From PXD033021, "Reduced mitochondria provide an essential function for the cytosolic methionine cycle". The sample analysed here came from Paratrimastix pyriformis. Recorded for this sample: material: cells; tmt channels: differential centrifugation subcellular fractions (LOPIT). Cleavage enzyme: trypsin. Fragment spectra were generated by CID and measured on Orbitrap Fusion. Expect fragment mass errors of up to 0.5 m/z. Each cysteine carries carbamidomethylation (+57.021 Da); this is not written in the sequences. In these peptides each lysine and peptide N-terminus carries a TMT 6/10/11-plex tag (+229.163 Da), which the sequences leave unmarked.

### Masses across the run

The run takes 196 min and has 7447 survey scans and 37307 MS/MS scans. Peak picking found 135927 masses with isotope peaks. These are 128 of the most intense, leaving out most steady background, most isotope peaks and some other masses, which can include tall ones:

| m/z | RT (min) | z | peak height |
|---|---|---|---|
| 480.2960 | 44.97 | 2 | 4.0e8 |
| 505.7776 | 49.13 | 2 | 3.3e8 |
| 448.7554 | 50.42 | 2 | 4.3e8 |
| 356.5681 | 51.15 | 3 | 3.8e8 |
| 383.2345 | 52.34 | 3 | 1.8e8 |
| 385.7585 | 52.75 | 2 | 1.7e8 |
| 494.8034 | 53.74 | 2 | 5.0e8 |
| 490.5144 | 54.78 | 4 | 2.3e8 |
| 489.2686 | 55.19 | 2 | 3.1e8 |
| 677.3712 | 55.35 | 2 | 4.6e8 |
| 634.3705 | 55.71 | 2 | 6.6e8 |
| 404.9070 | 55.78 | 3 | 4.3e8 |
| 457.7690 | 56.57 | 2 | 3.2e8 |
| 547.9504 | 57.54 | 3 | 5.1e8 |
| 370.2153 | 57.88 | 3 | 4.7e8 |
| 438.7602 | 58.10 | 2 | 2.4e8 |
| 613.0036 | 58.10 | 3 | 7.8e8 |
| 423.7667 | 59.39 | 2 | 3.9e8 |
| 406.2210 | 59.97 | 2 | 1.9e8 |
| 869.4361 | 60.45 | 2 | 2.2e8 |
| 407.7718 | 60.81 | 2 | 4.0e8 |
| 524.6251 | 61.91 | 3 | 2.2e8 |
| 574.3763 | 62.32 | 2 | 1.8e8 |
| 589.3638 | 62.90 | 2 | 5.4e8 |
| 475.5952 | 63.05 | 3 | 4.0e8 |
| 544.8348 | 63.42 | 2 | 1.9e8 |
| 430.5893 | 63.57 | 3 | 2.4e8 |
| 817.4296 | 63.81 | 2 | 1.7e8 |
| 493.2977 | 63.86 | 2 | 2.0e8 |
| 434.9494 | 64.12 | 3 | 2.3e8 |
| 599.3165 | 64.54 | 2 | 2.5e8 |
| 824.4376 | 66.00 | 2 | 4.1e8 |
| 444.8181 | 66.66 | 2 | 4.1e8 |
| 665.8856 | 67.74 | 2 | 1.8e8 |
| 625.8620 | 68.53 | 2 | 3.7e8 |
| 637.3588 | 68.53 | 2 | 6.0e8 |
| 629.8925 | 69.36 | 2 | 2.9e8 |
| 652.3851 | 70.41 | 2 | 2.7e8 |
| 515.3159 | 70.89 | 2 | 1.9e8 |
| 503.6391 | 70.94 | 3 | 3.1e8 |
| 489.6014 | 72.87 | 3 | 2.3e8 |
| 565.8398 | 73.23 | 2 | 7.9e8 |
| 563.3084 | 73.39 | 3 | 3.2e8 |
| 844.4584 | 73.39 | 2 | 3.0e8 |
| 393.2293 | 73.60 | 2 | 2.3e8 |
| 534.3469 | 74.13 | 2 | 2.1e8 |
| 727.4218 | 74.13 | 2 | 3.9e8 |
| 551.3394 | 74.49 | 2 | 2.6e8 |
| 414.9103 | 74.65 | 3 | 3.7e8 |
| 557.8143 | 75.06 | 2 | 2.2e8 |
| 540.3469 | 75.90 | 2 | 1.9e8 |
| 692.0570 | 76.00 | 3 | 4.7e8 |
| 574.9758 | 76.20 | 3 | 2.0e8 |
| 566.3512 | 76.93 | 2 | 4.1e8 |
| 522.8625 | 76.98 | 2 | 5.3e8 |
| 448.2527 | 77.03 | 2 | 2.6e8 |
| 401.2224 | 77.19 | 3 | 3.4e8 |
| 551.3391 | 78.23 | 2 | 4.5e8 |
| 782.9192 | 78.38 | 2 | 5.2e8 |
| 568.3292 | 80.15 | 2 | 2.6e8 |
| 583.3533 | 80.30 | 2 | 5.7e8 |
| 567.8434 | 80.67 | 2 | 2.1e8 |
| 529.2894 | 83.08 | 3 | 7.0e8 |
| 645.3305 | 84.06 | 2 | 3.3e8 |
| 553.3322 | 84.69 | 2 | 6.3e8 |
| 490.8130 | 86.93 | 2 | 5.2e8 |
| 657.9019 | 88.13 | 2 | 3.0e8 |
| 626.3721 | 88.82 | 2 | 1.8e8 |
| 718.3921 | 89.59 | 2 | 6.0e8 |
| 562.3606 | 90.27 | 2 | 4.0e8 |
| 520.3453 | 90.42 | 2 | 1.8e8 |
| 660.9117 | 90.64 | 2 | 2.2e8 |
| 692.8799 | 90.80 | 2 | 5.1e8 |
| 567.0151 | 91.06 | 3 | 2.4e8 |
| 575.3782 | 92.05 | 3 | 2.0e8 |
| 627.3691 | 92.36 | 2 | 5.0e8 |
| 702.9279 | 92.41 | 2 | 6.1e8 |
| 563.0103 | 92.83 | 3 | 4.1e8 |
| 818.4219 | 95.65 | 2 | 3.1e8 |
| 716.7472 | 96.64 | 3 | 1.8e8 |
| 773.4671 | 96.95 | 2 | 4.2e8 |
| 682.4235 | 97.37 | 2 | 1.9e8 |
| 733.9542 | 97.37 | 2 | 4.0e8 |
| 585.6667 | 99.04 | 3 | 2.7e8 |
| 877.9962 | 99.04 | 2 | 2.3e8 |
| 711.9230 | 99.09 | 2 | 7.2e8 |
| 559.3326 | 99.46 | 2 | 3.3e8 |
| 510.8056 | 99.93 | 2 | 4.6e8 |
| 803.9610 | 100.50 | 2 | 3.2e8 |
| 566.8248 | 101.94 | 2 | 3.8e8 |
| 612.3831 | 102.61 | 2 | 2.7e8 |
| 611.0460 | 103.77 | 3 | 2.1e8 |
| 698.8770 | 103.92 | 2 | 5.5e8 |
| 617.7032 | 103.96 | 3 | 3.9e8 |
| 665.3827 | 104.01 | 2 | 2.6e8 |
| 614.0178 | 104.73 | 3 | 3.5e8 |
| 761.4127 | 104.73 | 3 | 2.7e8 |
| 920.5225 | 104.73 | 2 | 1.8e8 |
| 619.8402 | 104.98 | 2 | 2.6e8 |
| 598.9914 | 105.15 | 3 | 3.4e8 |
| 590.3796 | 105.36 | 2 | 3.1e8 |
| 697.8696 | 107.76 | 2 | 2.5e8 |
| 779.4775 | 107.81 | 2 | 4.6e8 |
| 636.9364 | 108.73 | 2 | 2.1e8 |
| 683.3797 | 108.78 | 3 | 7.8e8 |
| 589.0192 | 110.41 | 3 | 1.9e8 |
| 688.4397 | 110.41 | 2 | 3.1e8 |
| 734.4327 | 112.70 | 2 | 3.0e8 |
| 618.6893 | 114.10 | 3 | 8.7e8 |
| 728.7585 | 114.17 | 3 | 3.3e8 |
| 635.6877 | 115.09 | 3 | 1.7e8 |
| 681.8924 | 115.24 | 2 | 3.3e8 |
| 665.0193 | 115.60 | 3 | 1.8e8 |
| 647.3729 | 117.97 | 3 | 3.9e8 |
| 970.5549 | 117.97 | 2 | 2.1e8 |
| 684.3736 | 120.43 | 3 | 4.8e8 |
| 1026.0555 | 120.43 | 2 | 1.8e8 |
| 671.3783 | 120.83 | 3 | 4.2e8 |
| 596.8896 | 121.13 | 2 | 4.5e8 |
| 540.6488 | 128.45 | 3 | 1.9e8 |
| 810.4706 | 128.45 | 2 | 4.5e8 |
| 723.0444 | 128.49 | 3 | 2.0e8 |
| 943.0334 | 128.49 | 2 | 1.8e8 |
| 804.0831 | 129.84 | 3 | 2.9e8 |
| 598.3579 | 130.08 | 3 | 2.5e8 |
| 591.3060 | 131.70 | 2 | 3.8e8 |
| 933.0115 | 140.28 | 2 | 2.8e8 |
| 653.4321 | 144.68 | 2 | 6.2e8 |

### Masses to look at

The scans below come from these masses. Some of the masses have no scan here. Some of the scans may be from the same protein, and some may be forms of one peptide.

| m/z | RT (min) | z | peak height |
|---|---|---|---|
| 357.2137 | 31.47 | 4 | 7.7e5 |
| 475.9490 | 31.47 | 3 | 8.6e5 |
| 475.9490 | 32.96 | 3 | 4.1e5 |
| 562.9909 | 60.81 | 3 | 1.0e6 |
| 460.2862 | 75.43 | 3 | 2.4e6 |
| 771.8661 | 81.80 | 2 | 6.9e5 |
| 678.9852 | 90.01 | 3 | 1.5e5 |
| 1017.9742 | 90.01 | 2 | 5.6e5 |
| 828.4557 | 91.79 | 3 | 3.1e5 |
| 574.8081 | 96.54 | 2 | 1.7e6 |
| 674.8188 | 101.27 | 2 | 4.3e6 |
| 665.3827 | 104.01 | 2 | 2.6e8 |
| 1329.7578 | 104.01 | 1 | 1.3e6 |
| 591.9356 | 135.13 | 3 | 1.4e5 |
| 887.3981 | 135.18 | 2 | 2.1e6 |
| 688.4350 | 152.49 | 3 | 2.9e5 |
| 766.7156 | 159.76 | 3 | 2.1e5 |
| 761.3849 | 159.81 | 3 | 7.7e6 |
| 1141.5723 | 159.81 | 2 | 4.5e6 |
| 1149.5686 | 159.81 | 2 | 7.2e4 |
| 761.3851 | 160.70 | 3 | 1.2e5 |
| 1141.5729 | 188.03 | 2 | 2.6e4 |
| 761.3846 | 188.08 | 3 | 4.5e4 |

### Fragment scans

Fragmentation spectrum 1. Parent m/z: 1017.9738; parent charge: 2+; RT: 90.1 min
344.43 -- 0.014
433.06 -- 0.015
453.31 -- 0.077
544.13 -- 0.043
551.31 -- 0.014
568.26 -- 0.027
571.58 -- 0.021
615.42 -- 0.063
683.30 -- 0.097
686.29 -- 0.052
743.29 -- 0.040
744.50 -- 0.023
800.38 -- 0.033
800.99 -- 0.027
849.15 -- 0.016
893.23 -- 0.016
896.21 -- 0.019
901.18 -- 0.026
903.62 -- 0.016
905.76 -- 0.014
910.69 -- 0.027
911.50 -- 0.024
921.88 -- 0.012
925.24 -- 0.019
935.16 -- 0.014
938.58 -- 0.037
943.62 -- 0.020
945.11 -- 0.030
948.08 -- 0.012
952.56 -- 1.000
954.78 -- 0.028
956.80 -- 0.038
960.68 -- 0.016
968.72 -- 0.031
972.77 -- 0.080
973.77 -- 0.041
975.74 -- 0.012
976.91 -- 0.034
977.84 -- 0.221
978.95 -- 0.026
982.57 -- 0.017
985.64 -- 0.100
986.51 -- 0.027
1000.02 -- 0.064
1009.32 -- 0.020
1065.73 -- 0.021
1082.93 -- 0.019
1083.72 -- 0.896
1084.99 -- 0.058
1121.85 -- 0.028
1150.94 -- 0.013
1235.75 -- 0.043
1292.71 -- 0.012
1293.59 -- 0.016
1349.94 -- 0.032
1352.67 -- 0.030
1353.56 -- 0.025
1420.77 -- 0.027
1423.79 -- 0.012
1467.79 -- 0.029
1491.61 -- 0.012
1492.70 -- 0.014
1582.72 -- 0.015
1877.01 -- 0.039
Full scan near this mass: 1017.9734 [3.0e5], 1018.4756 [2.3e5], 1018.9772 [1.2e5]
Proposed sequence: VSQAAGGPADPGDDDFMR
Probability correct: 99%
Protein: Uncharacterized protein (PAPYR_3197, A0ABQ8USQ7)
Annotated peaks:
ion	m/z
y8	952.56
b10	1083.72
y5	683.30
y3	453.31
b4	615.42
b5	686.29
y11	1235.75
b6	743.29
b7	800.38
b9	968.72
b13	1352.67
b14	1467.79
y14	1420.77
y4	568.26
b13 isotope	1353.56
b10-H2O	1065.73

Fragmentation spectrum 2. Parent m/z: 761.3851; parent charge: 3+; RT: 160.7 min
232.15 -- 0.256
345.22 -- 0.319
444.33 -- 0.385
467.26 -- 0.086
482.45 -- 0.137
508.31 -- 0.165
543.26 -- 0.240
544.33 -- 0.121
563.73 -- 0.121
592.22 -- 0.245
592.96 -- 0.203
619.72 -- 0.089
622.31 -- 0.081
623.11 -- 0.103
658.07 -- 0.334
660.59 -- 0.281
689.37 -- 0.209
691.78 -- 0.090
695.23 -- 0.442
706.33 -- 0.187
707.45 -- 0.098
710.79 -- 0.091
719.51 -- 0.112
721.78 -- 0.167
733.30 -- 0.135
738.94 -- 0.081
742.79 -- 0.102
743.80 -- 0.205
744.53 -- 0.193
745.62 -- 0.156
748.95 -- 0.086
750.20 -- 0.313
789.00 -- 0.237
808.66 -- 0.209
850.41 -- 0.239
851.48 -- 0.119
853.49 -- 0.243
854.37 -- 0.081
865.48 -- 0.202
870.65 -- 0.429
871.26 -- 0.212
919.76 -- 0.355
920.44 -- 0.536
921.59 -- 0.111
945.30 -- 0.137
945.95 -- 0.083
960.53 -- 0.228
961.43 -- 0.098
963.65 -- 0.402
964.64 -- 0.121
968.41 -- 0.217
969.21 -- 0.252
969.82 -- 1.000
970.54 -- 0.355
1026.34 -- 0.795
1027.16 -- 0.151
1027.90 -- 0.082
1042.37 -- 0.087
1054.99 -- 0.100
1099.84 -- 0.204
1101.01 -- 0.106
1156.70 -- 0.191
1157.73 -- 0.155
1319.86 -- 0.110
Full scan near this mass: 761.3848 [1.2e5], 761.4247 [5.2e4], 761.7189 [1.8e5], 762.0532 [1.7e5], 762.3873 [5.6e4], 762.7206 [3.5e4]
Proposed sequence: YDPSTGIYGMDFYVVLGR
Probability correct: 99%
Protein: 60S ribosomal protein L11 (PAPYR_9402, A0ABQ8UFL0)
Annotated peaks:
ion	m/z
b15^2	969.82
b16^2	1026.34
b13^2	870.65
b7	963.65
y4	444.33
b14^2	919.76
b10^2	658.07
y3	345.22
y11^2	660.59
y2	232.15
b9^2	592.22
y7	853.49
y5	543.26
b6	850.41
b12^2	789.00
b15-H2O^2	960.53
y8	968.41
y6-NH3	689.37
y10	1156.70
y6 or b11-H2O^2	706.33
b2	508.31
y10 isotope	1157.73
b7 isotope	964.64
b6 isotope	851.48
b17^2	1054.99
y17^2	945.95
y7 isotope	854.37

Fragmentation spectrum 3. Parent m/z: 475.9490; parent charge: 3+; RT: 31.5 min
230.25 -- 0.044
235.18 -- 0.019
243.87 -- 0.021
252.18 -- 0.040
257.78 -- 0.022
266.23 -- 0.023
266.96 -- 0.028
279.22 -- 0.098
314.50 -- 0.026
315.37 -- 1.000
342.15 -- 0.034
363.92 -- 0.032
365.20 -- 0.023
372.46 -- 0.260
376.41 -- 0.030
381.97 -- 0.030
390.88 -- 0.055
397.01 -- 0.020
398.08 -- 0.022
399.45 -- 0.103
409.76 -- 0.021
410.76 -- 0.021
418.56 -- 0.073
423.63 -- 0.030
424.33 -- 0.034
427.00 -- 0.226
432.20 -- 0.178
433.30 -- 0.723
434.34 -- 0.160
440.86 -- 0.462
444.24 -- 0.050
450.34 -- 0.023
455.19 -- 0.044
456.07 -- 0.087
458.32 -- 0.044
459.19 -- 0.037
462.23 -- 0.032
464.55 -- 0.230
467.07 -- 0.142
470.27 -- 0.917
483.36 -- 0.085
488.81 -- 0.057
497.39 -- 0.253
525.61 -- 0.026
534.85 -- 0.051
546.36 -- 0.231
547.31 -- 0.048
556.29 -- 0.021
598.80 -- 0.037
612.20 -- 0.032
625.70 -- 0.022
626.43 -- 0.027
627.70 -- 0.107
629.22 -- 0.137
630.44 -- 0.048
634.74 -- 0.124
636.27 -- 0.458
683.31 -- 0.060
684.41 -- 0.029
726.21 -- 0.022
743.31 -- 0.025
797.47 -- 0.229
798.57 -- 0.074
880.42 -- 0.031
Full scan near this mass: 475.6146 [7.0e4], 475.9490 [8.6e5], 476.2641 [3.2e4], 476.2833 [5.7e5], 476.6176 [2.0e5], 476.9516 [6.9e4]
Proposed sequence: RQN(+0.98)NHIGK
Probability correct: 85%
Also possible: RQ(+0.98)NNHIGK - 10%
Protein: 60S ribosomal protein L11 (PAPYR_9402, A0ABQ8UFL0)
Annotated peaks under the best match:
ion	m/z
b3^2	315.37
prec-H2O^3	470.27
y2	433.30
b5^2	440.86
b4^2	372.46
b6^2	497.39
y3	546.36
y5	797.47
b5-NH3^2 or b5-H2O^2	432.20
y2 isotope	434.34
b3	629.22
y5^2	399.45
y5 isotope	798.57
y3 isotope	547.31
b5	880.42
y1	376.41
b4	743.31

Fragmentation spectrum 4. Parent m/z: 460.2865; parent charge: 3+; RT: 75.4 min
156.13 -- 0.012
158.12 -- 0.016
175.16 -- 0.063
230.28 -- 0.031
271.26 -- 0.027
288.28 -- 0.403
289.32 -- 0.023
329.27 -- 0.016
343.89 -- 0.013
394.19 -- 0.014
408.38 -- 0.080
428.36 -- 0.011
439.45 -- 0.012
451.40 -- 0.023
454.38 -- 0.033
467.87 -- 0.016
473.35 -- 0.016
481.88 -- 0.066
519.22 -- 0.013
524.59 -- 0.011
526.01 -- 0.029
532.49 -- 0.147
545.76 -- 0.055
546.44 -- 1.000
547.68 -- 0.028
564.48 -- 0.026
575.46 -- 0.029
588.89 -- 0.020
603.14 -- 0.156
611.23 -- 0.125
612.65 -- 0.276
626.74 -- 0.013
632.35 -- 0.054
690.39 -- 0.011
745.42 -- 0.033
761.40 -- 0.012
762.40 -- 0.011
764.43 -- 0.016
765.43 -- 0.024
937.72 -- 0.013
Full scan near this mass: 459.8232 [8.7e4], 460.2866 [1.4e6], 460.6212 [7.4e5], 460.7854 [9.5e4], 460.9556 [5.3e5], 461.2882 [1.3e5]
Proposed sequence: VKEFELR
Probability correct: 99%
Protein: 60S ribosomal protein L11 (PAPYR_9402, A0ABQ8UFL0)
Annotated peaks:
ion	m/z
b5^2	546.44
y2	288.28
b6^2	603.14
b3^2	408.38
b4^2	481.88
y1	175.16
prec-H2O^3	454.38
y6^2	526.01
y2-NH3	271.26
y4	564.48

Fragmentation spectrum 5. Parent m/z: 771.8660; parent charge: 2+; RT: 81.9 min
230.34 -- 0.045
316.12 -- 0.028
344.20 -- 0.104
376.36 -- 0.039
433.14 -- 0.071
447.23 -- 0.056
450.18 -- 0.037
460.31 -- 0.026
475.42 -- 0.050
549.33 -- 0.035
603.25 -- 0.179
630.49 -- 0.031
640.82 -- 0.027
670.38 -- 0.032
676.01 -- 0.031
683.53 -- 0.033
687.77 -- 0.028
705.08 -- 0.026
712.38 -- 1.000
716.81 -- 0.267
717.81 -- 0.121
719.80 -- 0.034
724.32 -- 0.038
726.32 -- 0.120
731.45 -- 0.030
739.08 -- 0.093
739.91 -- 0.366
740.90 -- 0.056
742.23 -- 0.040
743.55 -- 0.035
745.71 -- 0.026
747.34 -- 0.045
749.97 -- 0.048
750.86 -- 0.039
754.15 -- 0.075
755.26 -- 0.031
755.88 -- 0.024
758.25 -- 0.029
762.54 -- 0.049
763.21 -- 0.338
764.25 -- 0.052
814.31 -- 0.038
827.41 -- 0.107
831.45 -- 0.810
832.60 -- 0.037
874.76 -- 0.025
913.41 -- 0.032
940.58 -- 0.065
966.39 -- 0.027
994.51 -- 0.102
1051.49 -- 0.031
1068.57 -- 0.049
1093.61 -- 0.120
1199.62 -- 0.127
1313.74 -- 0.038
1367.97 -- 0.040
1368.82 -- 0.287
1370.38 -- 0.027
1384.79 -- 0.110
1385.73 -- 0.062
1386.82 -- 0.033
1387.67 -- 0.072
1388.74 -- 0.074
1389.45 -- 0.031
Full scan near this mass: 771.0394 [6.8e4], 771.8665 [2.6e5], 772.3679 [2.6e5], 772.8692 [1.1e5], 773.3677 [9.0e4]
Proposed sequence: NMQIDYVCDR
Probability correct: 99%
Protein: Autophagy-related protein 27 (PAPYR_4446, A0ABQ8UKF0)
Annotated peaks:
ion	m/z
y5	712.38
b5	831.45
prec-H2O^2	763.21
b9	1368.82
b3	603.25
y9	1199.62
b7	1093.61
y6	827.41
b1	344.20
b6	994.51
y3-NH3	433.14
y7	940.58
a2	447.23
b2	475.42
y8	1068.57
b5 isotope	832.60
y3	450.18
y4	549.33
y8-NH3	1051.49

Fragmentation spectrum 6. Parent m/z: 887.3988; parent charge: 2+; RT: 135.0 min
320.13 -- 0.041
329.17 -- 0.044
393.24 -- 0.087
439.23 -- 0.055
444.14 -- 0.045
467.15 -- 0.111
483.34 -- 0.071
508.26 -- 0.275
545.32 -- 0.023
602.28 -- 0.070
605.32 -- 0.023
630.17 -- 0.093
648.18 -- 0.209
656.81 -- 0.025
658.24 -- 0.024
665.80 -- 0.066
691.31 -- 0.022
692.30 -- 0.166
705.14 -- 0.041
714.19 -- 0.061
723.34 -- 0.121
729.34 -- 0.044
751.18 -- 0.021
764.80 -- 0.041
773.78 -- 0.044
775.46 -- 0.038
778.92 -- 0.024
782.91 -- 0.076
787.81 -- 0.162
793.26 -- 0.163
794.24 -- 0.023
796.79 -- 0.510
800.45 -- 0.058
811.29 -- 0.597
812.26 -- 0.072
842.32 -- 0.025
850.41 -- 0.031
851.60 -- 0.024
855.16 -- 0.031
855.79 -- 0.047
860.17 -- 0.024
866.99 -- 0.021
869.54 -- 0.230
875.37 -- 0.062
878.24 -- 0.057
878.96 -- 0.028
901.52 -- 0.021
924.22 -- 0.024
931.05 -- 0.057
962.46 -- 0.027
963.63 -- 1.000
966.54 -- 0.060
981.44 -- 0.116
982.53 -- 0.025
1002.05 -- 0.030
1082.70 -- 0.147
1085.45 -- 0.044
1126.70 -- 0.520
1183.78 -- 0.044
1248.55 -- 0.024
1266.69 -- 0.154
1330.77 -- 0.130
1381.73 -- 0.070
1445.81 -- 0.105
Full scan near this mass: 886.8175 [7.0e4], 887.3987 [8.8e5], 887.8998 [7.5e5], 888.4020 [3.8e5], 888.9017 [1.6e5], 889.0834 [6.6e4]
Relative to scan 2, this peptide measures about 508.35 Da lighter. Shared peaks include that scan's b2, b6 and b7. Moved by the same mass: that scan's y10 to 648.18 (y5 here).
Proposed sequence: YDPSTGIYGM(+15.99)DFY
Probability correct: 99%
Protein: 60S ribosomal protein L11 (PAPYR_9402, A0ABQ8UFL0)
Annotated peaks:
ion	m/z
b7	963.63
y6	811.29
b8	1126.70
b2	508.26
y5	648.18
b4	692.30
b5 or y6-H2O	793.26
y11	1266.69
y9	1082.70
b10	1330.77
y8	981.44
b11	1445.81
y5-H2O	630.17
b1	393.24
y6 isotope	812.26
y12	1381.73
y3	444.14
b9	1183.78
y2	329.17
b5-H2O	775.46
b6	850.41
y8 isotope	982.53
y11-H2O	1248.55
b3	605.32

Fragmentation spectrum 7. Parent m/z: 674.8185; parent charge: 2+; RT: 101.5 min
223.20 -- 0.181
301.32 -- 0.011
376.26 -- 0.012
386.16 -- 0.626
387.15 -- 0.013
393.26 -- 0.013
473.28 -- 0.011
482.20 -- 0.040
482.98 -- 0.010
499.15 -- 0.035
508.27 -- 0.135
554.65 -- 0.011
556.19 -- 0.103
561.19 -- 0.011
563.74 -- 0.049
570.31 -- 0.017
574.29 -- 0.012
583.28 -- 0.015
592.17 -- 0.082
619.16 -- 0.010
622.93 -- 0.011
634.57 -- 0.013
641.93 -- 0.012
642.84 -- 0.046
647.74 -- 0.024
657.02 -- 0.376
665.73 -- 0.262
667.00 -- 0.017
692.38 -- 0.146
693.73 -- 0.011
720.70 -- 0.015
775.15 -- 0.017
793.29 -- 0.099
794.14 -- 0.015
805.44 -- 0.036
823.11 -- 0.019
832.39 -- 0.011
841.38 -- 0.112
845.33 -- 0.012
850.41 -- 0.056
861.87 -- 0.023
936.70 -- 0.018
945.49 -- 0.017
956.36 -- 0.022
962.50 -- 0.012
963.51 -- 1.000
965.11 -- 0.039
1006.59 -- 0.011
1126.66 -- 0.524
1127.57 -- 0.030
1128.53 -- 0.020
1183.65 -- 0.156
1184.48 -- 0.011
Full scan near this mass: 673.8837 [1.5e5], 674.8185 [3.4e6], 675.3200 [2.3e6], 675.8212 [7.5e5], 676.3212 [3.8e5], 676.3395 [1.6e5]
Compared with scan 6, this peptide measures about 425.16 Da lighter. Shared peaks include that scan's b2, b4, b6, b7, b8 and b9. Moved by the same mass: scan 6's y5 to 223.20 (y2 here), y6 to 386.16 (y3 here), y8 to 556.19 (y5 here), y11 to 841.38 (y8 here), y12 to 956.36 (y9 here).
Proposed sequence: YDPSTGIYGM(+15.99)
Probability correct: 99%
Protein: 60S ribosomal protein L11 (PAPYR_9402, A0ABQ8UFL0)
Annotated peaks:
ion	m/z
b7	963.51
y3	386.16
b8	1126.66
y6	657.02
prec-H2O^2	665.73
y2	223.20
b9	1183.65
b4	692.38
b2	508.27
y8	841.38
y5	556.19
b5	793.29
b6	850.41
y4-NH3	482.20
y4	499.15
b8 isotope	1127.57
y9	956.36
b5 isotope	794.14
y3 isotope	387.15
b9 isotope	1184.48

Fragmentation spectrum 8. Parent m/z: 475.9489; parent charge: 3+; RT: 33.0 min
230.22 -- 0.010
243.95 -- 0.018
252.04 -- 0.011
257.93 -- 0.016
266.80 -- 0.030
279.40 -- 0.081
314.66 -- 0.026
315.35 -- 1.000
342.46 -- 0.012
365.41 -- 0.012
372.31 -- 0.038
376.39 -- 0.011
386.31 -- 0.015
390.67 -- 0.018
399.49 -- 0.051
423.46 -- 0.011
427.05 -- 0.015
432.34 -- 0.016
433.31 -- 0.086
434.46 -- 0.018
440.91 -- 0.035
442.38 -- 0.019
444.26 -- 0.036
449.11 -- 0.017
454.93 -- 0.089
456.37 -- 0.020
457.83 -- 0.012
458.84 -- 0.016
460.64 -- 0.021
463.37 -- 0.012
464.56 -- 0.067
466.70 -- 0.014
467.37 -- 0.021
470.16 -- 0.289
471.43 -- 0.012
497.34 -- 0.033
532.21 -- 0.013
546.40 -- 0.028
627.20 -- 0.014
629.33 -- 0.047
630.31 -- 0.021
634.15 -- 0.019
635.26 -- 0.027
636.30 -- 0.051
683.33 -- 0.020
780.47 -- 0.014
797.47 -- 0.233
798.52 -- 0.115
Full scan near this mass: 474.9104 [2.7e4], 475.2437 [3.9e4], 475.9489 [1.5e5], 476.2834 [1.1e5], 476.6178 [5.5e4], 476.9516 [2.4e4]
The same precursor as scan 3. The peaks in common include that scan's b3, b3^2, b4^2, b5^2, y2, y3, y5 and y5^2.
Proposed sequence: RQN(+0.98)NHIGK
Probability correct: 80%
Also possible: RQ(+0.98)NNHIGK - 10%; RQNN(+0.98)HIGK - 5%
Protein: 60S ribosomal protein L11 (PAPYR_9402, A0ABQ8UFL0)
Annotated peaks under the best match:
ion	m/z
b3^2	315.35
prec-H2O^3	470.16
y5	797.47
y5 isotope	798.52
y2	433.31
y5^2	399.49
b3	629.33
b4^2	372.31
b5^2	440.91
y3	546.40
b3 isotope	630.31
y4	683.33
y2 isotope	434.46

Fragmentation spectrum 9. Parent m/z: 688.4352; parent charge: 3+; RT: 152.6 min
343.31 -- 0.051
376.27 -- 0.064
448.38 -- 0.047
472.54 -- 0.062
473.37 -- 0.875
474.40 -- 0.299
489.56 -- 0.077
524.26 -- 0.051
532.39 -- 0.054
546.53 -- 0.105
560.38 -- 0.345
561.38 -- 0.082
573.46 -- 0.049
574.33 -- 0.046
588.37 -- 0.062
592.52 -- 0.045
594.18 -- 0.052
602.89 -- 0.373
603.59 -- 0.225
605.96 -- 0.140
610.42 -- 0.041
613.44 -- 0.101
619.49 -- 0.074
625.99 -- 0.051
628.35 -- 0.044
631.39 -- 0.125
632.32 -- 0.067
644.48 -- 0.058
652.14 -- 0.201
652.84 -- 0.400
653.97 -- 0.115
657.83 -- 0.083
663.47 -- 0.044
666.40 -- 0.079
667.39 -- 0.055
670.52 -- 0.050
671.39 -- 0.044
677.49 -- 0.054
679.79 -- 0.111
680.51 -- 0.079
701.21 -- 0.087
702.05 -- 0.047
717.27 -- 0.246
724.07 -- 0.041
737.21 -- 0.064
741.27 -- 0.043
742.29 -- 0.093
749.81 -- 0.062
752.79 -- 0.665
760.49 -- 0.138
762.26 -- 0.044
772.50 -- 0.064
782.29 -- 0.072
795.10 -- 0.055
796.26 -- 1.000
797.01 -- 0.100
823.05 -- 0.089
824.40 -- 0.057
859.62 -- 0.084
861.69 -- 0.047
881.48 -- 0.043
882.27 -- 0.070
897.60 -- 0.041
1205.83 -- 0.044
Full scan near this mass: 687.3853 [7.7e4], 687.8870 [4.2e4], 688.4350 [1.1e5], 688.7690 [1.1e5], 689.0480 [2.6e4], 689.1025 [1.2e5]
Proposed sequence: IPLLTGGPLLVEASPK
Probability correct: 99%
Protein: VASt domain-containing protein (PAPYR_5228, A0ABQ8UN80)
Annotated peaks:
ion	m/z
b14^2	796.26
y2	473.37
b13^2	752.79
b11^2	652.84
b10^2	602.89
y3	560.38
y2 isotope	474.40
b12^2	717.27
y5	760.49
y4	631.39
b9^2	546.53
y4-H2O	613.44
y6	859.62
y3 isotope	561.38
b4	666.40
y4 isotope	632.32
y1	376.27
b1	343.31

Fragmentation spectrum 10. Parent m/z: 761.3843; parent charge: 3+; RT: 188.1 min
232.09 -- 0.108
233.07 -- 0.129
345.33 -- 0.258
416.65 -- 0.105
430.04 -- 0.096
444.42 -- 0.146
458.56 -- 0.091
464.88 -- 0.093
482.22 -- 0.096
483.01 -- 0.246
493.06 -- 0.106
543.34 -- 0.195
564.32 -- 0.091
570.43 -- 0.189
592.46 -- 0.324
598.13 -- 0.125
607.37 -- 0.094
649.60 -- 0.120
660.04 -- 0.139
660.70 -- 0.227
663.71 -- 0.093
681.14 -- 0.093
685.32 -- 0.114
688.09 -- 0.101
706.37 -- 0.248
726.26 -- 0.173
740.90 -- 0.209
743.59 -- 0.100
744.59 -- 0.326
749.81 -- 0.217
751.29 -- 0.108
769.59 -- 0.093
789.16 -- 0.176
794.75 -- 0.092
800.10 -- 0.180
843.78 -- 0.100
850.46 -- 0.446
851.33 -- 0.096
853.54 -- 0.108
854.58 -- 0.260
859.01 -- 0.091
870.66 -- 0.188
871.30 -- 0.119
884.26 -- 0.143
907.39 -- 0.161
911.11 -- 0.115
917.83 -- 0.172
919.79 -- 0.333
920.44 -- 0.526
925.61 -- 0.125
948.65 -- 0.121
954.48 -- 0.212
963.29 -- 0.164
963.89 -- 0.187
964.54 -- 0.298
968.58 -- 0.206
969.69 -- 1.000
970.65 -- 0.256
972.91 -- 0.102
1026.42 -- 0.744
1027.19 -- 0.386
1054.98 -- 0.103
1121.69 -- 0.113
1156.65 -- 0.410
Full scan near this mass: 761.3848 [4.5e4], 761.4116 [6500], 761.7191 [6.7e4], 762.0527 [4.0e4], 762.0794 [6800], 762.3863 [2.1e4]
Same precursor as scan 2, but 27 min later. Shared peaks include scan 2's y2, y3, y4, y5, y7, y8, y10 and y11^2.
Proposed sequence: YDPSTGIYGMDFYVVLGR
Probability correct: 99%
Protein: 60S ribosomal protein L11 (PAPYR_9402, A0ABQ8UFL0)
Annotated peaks:
ion	m/z
b15^2	969.69
b16^2	1026.42
b6	850.46
y10	1156.65
b14^2	919.79
b9^2	592.46
y3	345.33
y6 or b11-H2O^2	706.37
y11^2	660.70
y8	968.58
y5	543.34
b13^2	870.66
b12^2	789.16
y4	444.42
b14-H2O^2	911.11
y2	232.09
y7	853.54
b6 isotope	851.33

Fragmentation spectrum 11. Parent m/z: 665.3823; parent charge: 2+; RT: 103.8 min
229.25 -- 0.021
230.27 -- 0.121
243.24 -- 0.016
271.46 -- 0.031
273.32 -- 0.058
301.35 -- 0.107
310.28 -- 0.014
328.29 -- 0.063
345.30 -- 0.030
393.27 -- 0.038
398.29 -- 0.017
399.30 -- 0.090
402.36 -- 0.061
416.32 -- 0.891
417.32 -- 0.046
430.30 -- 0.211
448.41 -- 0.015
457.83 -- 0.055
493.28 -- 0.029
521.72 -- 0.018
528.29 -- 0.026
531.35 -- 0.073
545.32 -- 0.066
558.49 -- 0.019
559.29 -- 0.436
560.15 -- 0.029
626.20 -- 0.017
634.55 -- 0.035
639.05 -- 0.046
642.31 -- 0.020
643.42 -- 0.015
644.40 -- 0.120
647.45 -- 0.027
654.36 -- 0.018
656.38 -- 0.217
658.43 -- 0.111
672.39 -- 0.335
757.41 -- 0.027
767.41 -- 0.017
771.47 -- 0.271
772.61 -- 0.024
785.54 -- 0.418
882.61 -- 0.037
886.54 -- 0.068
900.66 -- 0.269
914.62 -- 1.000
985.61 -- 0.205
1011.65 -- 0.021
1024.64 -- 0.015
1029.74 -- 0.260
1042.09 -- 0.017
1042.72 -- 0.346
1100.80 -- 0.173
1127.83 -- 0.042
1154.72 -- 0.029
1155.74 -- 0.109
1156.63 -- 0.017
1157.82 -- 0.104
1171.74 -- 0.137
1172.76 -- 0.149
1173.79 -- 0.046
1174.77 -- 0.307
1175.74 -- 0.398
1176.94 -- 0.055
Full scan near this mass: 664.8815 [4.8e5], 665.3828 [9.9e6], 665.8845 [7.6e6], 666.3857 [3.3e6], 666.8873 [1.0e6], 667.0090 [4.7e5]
Proposed sequence: AEEILEAGLR
Probability correct: 99%
Protein: 60S ribosomal protein L11 (PAPYR_9402, A0ABQ8UFL0)
Annotated peaks:
ion	m/z
b6	914.62
y4	416.32
b3	559.29
b5	785.54
b8	1042.72
b4	672.39
y7	771.47
y8	900.66
y9	1029.74
prec-H2O^2	656.38
b2	430.30
b7	985.61
a4	644.40
y6	658.43
b9	1155.74
b1	301.35
y4-NH3	399.30
a3	531.35
a6	886.54
y5	545.32
y3-NH3	328.29
a2	402.36
y4 isotope	417.32
y8-H2O	882.61
y3	345.30
b3 isotope	560.15
y5-NH3	528.29
y7 isotope	772.61
y9-H2O	1011.65
b9 isotope	1156.63
b8-H2O	1024.64

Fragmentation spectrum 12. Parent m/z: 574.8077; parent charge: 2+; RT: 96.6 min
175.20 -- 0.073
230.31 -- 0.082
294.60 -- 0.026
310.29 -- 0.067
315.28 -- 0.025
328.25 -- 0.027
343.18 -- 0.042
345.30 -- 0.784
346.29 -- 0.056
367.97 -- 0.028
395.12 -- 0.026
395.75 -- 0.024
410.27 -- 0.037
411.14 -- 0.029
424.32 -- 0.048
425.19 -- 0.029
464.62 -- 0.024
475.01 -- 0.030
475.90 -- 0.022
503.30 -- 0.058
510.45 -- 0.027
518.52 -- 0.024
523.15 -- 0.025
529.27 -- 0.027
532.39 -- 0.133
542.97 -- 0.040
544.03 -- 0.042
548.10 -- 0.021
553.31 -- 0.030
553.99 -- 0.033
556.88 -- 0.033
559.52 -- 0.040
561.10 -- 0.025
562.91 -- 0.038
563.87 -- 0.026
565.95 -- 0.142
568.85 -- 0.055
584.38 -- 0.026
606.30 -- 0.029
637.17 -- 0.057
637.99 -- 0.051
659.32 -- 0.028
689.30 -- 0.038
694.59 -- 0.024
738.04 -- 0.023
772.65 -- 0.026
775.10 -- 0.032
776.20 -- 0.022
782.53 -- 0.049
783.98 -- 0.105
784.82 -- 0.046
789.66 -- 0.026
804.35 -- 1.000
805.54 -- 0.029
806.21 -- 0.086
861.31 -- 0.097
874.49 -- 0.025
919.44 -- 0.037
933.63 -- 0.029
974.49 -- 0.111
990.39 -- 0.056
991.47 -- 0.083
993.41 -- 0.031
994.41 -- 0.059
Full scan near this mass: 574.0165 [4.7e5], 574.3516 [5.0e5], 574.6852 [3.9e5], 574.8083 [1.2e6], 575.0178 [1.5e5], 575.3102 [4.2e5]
Proposed sequence: LCWDGIR
Probability correct: 85%
Protein: Autophagy-related protein 27 (PAPYR_4446, A0ABQ8UKF0)
Annotated peaks:
ion	m/z
b4	804.35
y3	345.30
prec-H2O^2	565.95
b6	974.49
b5	861.31
y6	806.21
y1	175.20
b2	503.30
b1	343.18
b3	689.30
b4 isotope	805.54
y3-NH3	328.25
a1	315.28

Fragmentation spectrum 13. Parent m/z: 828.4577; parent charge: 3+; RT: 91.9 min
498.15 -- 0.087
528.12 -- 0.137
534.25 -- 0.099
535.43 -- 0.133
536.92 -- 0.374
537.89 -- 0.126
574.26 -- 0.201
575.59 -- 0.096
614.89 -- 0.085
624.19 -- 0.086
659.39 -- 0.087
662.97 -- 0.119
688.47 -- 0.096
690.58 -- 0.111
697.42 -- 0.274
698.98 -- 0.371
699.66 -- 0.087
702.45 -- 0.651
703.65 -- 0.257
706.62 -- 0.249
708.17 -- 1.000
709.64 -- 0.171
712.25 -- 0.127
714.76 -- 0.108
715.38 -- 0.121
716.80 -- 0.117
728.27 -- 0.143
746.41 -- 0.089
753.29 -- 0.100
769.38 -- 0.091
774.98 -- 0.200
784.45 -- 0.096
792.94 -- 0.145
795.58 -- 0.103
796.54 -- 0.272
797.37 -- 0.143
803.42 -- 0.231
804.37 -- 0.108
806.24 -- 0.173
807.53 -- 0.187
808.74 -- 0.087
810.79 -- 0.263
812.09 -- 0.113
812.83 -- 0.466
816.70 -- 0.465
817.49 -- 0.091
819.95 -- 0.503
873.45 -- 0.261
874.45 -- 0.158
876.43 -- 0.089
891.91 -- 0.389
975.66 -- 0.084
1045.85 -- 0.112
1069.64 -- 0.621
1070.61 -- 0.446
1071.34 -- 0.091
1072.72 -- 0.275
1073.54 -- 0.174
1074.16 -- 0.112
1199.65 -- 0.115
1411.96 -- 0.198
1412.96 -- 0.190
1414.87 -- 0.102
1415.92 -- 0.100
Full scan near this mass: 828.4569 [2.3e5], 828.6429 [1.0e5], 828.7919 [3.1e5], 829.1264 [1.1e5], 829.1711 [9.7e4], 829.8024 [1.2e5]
Proposed sequence: AMAAPTTPVPASSPTATPASAK
Probability correct: 99%
Protein: Nucleolar and coiled-body phosphoprotein 1 (PAPYR_858, A0ABQ8USZ7)
Annotated peaks:
ion	m/z
y13^2	708.17
y5	702.45
b9	1069.64
b9 isotope	1070.61
b17^2	891.91
y9^2	536.92
y13-H2O^2	698.98
y9	1072.72
b7	873.45
y5 isotope	703.65
b13^2	706.62
y6	803.42
b4	574.26
b13	1411.96
b13 isotope	1412.96
y9 isotope	1073.54
y15^2	806.24
b12^2	662.97
y6 isotope	804.37
y13	1414.87
y13 isotope	1415.92
y3	534.25
y12^2	659.39
y11^2	624.19
y8 or b19^2	975.66

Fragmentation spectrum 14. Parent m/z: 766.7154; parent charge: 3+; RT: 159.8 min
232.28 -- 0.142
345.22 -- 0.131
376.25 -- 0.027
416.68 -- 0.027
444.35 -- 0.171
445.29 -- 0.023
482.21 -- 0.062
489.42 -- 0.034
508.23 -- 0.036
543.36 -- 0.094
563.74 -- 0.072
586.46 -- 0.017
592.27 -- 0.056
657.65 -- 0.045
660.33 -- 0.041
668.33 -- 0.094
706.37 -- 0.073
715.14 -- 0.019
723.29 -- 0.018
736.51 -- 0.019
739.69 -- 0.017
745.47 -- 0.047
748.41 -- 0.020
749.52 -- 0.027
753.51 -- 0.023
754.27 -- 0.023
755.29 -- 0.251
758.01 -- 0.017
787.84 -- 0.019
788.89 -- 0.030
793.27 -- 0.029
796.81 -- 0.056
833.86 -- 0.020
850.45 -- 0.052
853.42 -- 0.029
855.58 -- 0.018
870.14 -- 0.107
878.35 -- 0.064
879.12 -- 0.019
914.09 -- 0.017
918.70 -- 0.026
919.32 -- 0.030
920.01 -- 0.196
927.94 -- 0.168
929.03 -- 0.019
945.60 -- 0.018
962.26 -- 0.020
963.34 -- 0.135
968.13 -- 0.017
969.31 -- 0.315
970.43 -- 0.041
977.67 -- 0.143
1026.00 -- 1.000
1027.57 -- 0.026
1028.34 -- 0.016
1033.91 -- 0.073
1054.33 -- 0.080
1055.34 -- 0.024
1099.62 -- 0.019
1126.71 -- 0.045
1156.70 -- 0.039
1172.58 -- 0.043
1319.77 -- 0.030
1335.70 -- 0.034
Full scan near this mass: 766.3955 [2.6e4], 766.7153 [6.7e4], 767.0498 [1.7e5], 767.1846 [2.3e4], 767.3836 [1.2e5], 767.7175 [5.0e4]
Compared with scan 2, the neutral mass is about 15.99 Da heavier. Recurring here: scan 2's b6, b7, b9^2, y2, y3, y4, y5 and y7. Moved by the same mass, divided by the ion's charge: that scan's b12^2 to 796.81, b13^2 to 878.35, b14^2 to 927.94, b15^2 to 977.67, y10 to 1172.58.
Proposed sequence: YDPSTGIYGM(+15.99)DFYVVLGR
Probability correct: 99%
Protein: 60S ribosomal protein L11 (PAPYR_9402, A0ABQ8UFL0)
Annotated peaks:
ion	m/z
y4	444.35
b14^2	927.94
b15^2	977.67
y2	232.28
b7	963.34
y3	345.22
y5	543.36
y11^2	668.33
y6	706.37
b13^2	878.35
b12^2	796.81
b9^2	592.27
b6	850.45
b8	1126.71
y10	1172.58
b2	508.23
y11	1335.70
b5	793.27
y7	853.42
y4 isotope	445.29
y13^2	753.51

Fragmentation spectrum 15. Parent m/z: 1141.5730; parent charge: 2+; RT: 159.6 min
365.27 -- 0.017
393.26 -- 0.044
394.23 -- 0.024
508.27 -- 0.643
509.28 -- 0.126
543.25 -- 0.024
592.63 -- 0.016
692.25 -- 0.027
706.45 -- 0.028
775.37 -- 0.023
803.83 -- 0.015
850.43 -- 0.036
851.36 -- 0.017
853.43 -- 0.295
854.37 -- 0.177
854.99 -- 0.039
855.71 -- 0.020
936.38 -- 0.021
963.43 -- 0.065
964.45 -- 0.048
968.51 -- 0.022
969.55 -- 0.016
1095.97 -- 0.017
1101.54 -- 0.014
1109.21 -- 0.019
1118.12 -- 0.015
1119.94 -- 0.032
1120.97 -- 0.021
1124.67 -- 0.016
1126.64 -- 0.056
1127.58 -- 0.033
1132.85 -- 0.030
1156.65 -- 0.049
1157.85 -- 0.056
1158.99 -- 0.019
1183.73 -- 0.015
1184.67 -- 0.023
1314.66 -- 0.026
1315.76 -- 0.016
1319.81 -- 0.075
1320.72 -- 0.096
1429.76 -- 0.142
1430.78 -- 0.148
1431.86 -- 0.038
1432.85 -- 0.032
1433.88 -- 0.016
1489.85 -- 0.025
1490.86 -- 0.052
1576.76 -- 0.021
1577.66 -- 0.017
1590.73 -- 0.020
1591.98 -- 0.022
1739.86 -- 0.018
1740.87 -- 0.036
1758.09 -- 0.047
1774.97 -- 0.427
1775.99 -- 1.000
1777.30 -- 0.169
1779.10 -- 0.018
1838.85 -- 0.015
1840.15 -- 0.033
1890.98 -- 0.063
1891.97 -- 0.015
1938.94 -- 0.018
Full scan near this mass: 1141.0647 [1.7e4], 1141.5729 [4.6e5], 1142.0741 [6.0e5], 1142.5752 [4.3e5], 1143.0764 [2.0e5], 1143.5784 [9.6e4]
The same neutral mass as scan 10, in a different charge state, but 28 min earlier. Shared peaks include that scan's b6, y5, y7, y8 and y10.
Proposed sequence: YDPSTGIYGMDFYVVLGR
Probability correct: 99%
Protein: 60S ribosomal protein L11 (PAPYR_9402, A0ABQ8UFL0)
Annotated peaks:
ion	m/z
b2	508.27
y16	1774.97
y7	853.43
y7 isotope	854.37
b11 isotope	1430.78
b11	1429.76
b2 isotope	509.28
y11	1319.81
b7	963.43
b8	1126.64
y10	1156.65
b7 isotope	964.45
b1	393.26
b6	850.43
b8 isotope	1127.58
prec-H2O^2	1132.85
y6	706.45
b4	692.25
b10	1314.66
y13	1489.85
y5	543.25
b5-H2O	775.37
y8	968.51
b12	1576.76
b13	1739.86
b12 isotope	1577.66
a1	365.27
b6 isotope	851.36
y8 isotope	969.55
b10 isotope	1315.76
b14	1838.85

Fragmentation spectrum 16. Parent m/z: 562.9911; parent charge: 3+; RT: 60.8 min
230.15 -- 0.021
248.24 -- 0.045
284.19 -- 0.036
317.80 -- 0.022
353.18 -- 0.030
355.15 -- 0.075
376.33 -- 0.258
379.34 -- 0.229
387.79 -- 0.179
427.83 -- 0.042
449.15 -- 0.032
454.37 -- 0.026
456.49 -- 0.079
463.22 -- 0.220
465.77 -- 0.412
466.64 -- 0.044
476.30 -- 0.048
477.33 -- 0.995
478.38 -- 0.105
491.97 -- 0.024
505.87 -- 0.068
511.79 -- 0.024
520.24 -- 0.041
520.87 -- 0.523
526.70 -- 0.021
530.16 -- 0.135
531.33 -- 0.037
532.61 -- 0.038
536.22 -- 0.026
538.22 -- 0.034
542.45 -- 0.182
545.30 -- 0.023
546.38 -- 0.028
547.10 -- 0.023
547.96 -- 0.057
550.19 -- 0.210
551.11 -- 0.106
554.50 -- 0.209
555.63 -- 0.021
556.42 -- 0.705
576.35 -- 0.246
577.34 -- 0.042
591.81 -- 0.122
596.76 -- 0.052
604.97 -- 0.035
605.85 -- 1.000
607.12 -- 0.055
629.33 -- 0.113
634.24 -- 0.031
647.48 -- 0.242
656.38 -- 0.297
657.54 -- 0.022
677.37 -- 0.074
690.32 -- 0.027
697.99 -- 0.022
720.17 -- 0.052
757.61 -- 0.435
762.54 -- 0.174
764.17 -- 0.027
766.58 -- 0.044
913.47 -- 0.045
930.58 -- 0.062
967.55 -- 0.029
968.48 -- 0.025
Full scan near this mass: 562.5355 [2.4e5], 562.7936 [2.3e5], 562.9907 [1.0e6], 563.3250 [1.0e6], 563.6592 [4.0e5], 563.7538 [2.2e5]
Proposed sequence: HYVQPADAVTK
Probability correct: 99%
Protein: Uncharacterized protein (PAPYR_1513, A0ABQ8UWV4)
Annotated peaks:
ion	m/z
b9^2	605.85
y2	477.33
b8^2	556.42
b7^2	520.87
b4	757.61
y7^2	465.77
b10^2	656.38
y1	376.33
y3	576.35
y4	647.48
b4^2	379.34
b6^2	463.22
y5	762.54
y8^2 or b2	530.16
b3	629.33
y2 isotope	478.38
y7	930.58
y3 isotope	577.34
b5^2	427.83

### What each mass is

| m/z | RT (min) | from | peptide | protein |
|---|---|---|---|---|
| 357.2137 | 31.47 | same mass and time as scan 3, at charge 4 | RQN(+0.98)NHIGK (site uncertain) | 60S ribosomal protein L11 (A0ABQ8UFL0) |
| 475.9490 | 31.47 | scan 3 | RQN(+0.98)NHIGK (site uncertain) | 60S ribosomal protein L11 (A0ABQ8UFL0) |
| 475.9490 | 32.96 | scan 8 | RQN(+0.98)NHIGK (site uncertain) | 60S ribosomal protein L11 (A0ABQ8UFL0) |
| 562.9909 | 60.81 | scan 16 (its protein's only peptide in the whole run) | HYVQPADAVTK | Uncharacterized protein (A0ABQ8UWV4) (rests on one peptide) |
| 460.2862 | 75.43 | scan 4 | VKEFELR | 60S ribosomal protein L11 (A0ABQ8UFL0) |
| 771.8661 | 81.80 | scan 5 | NMQIDYVCDR | Autophagy-related protein 27 (A0ABQ8UKF0) |
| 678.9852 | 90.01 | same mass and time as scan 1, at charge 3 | VSQAAGGPADPGDDDFMR | Uncharacterized protein (A0ABQ8USQ7) |
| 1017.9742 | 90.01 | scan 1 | VSQAAGGPADPGDDDFMR | Uncharacterized protein (A0ABQ8USQ7) |
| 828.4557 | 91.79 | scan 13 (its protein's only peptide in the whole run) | AMAAPTTPVPASSPTATPASAK | Nucleolar and coiled-body phosphoprotein 1 (A0ABQ8USZ7) (rests on one peptide) |
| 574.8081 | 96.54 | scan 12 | LCWDGIR | Autophagy-related protein 27 (A0ABQ8UKF0) |
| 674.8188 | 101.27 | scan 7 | YDPSTGIYGM(+15.99) | 60S ribosomal protein L11 (A0ABQ8UFL0) |
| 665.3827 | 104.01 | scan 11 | AEEILEAGLR | 60S ribosomal protein L11 (A0ABQ8UFL0) |
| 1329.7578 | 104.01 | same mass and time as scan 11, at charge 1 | AEEILEAGLR | 60S ribosomal protein L11 (A0ABQ8UFL0) |
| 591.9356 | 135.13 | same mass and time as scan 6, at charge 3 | YDPSTGIYGM(+15.99)DFY | 60S ribosomal protein L11 (A0ABQ8UFL0) |
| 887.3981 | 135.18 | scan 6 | YDPSTGIYGM(+15.99)DFY | 60S ribosomal protein L11 (A0ABQ8UFL0) |
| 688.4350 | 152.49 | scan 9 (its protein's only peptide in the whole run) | IPLLTGGPLLVEASPK | VASt domain-containing protein (A0ABQ8UN80) (rests on one peptide) |
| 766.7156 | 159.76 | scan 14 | YDPSTGIYGM(+15.99)DFYVVLGR | 60S ribosomal protein L11 (A0ABQ8UFL0) |
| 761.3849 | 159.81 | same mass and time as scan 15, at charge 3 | YDPSTGIYGMDFYVVLGR | 60S ribosomal protein L11 (A0ABQ8UFL0) |
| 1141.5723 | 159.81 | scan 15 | YDPSTGIYGMDFYVVLGR | 60S ribosomal protein L11 (A0ABQ8UFL0) |
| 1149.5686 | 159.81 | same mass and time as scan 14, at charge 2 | YDPSTGIYGM(+15.99)DFYVVLGR | 60S ribosomal protein L11 (A0ABQ8UFL0) |
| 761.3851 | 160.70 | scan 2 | YDPSTGIYGMDFYVVLGR | 60S ribosomal protein L11 (A0ABQ8UFL0) |
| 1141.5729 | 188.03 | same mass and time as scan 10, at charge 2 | YDPSTGIYGMDFYVVLGR | 60S ribosomal protein L11 (A0ABQ8UFL0) |
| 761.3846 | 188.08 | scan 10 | YDPSTGIYGMDFYVVLGR | 60S ribosomal protein L11 (A0ABQ8UFL0) |

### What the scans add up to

- Scans 2, 3, 4, 6, 7, 8, 10, 11, 14 and 15: 6 peptides of 60S ribosomal protein L11 (PAPYR_9402, A0ABQ8UFL0). These scans cover residues 119-135, 159-176 and 186-193 of its 489 residues.
- Scans 5 and 12: 2 peptides of Autophagy-related protein 27 (PAPYR_4446, A0ABQ8UKF0). These scans cover residues 109-118 and 209-215 of its 229 residues.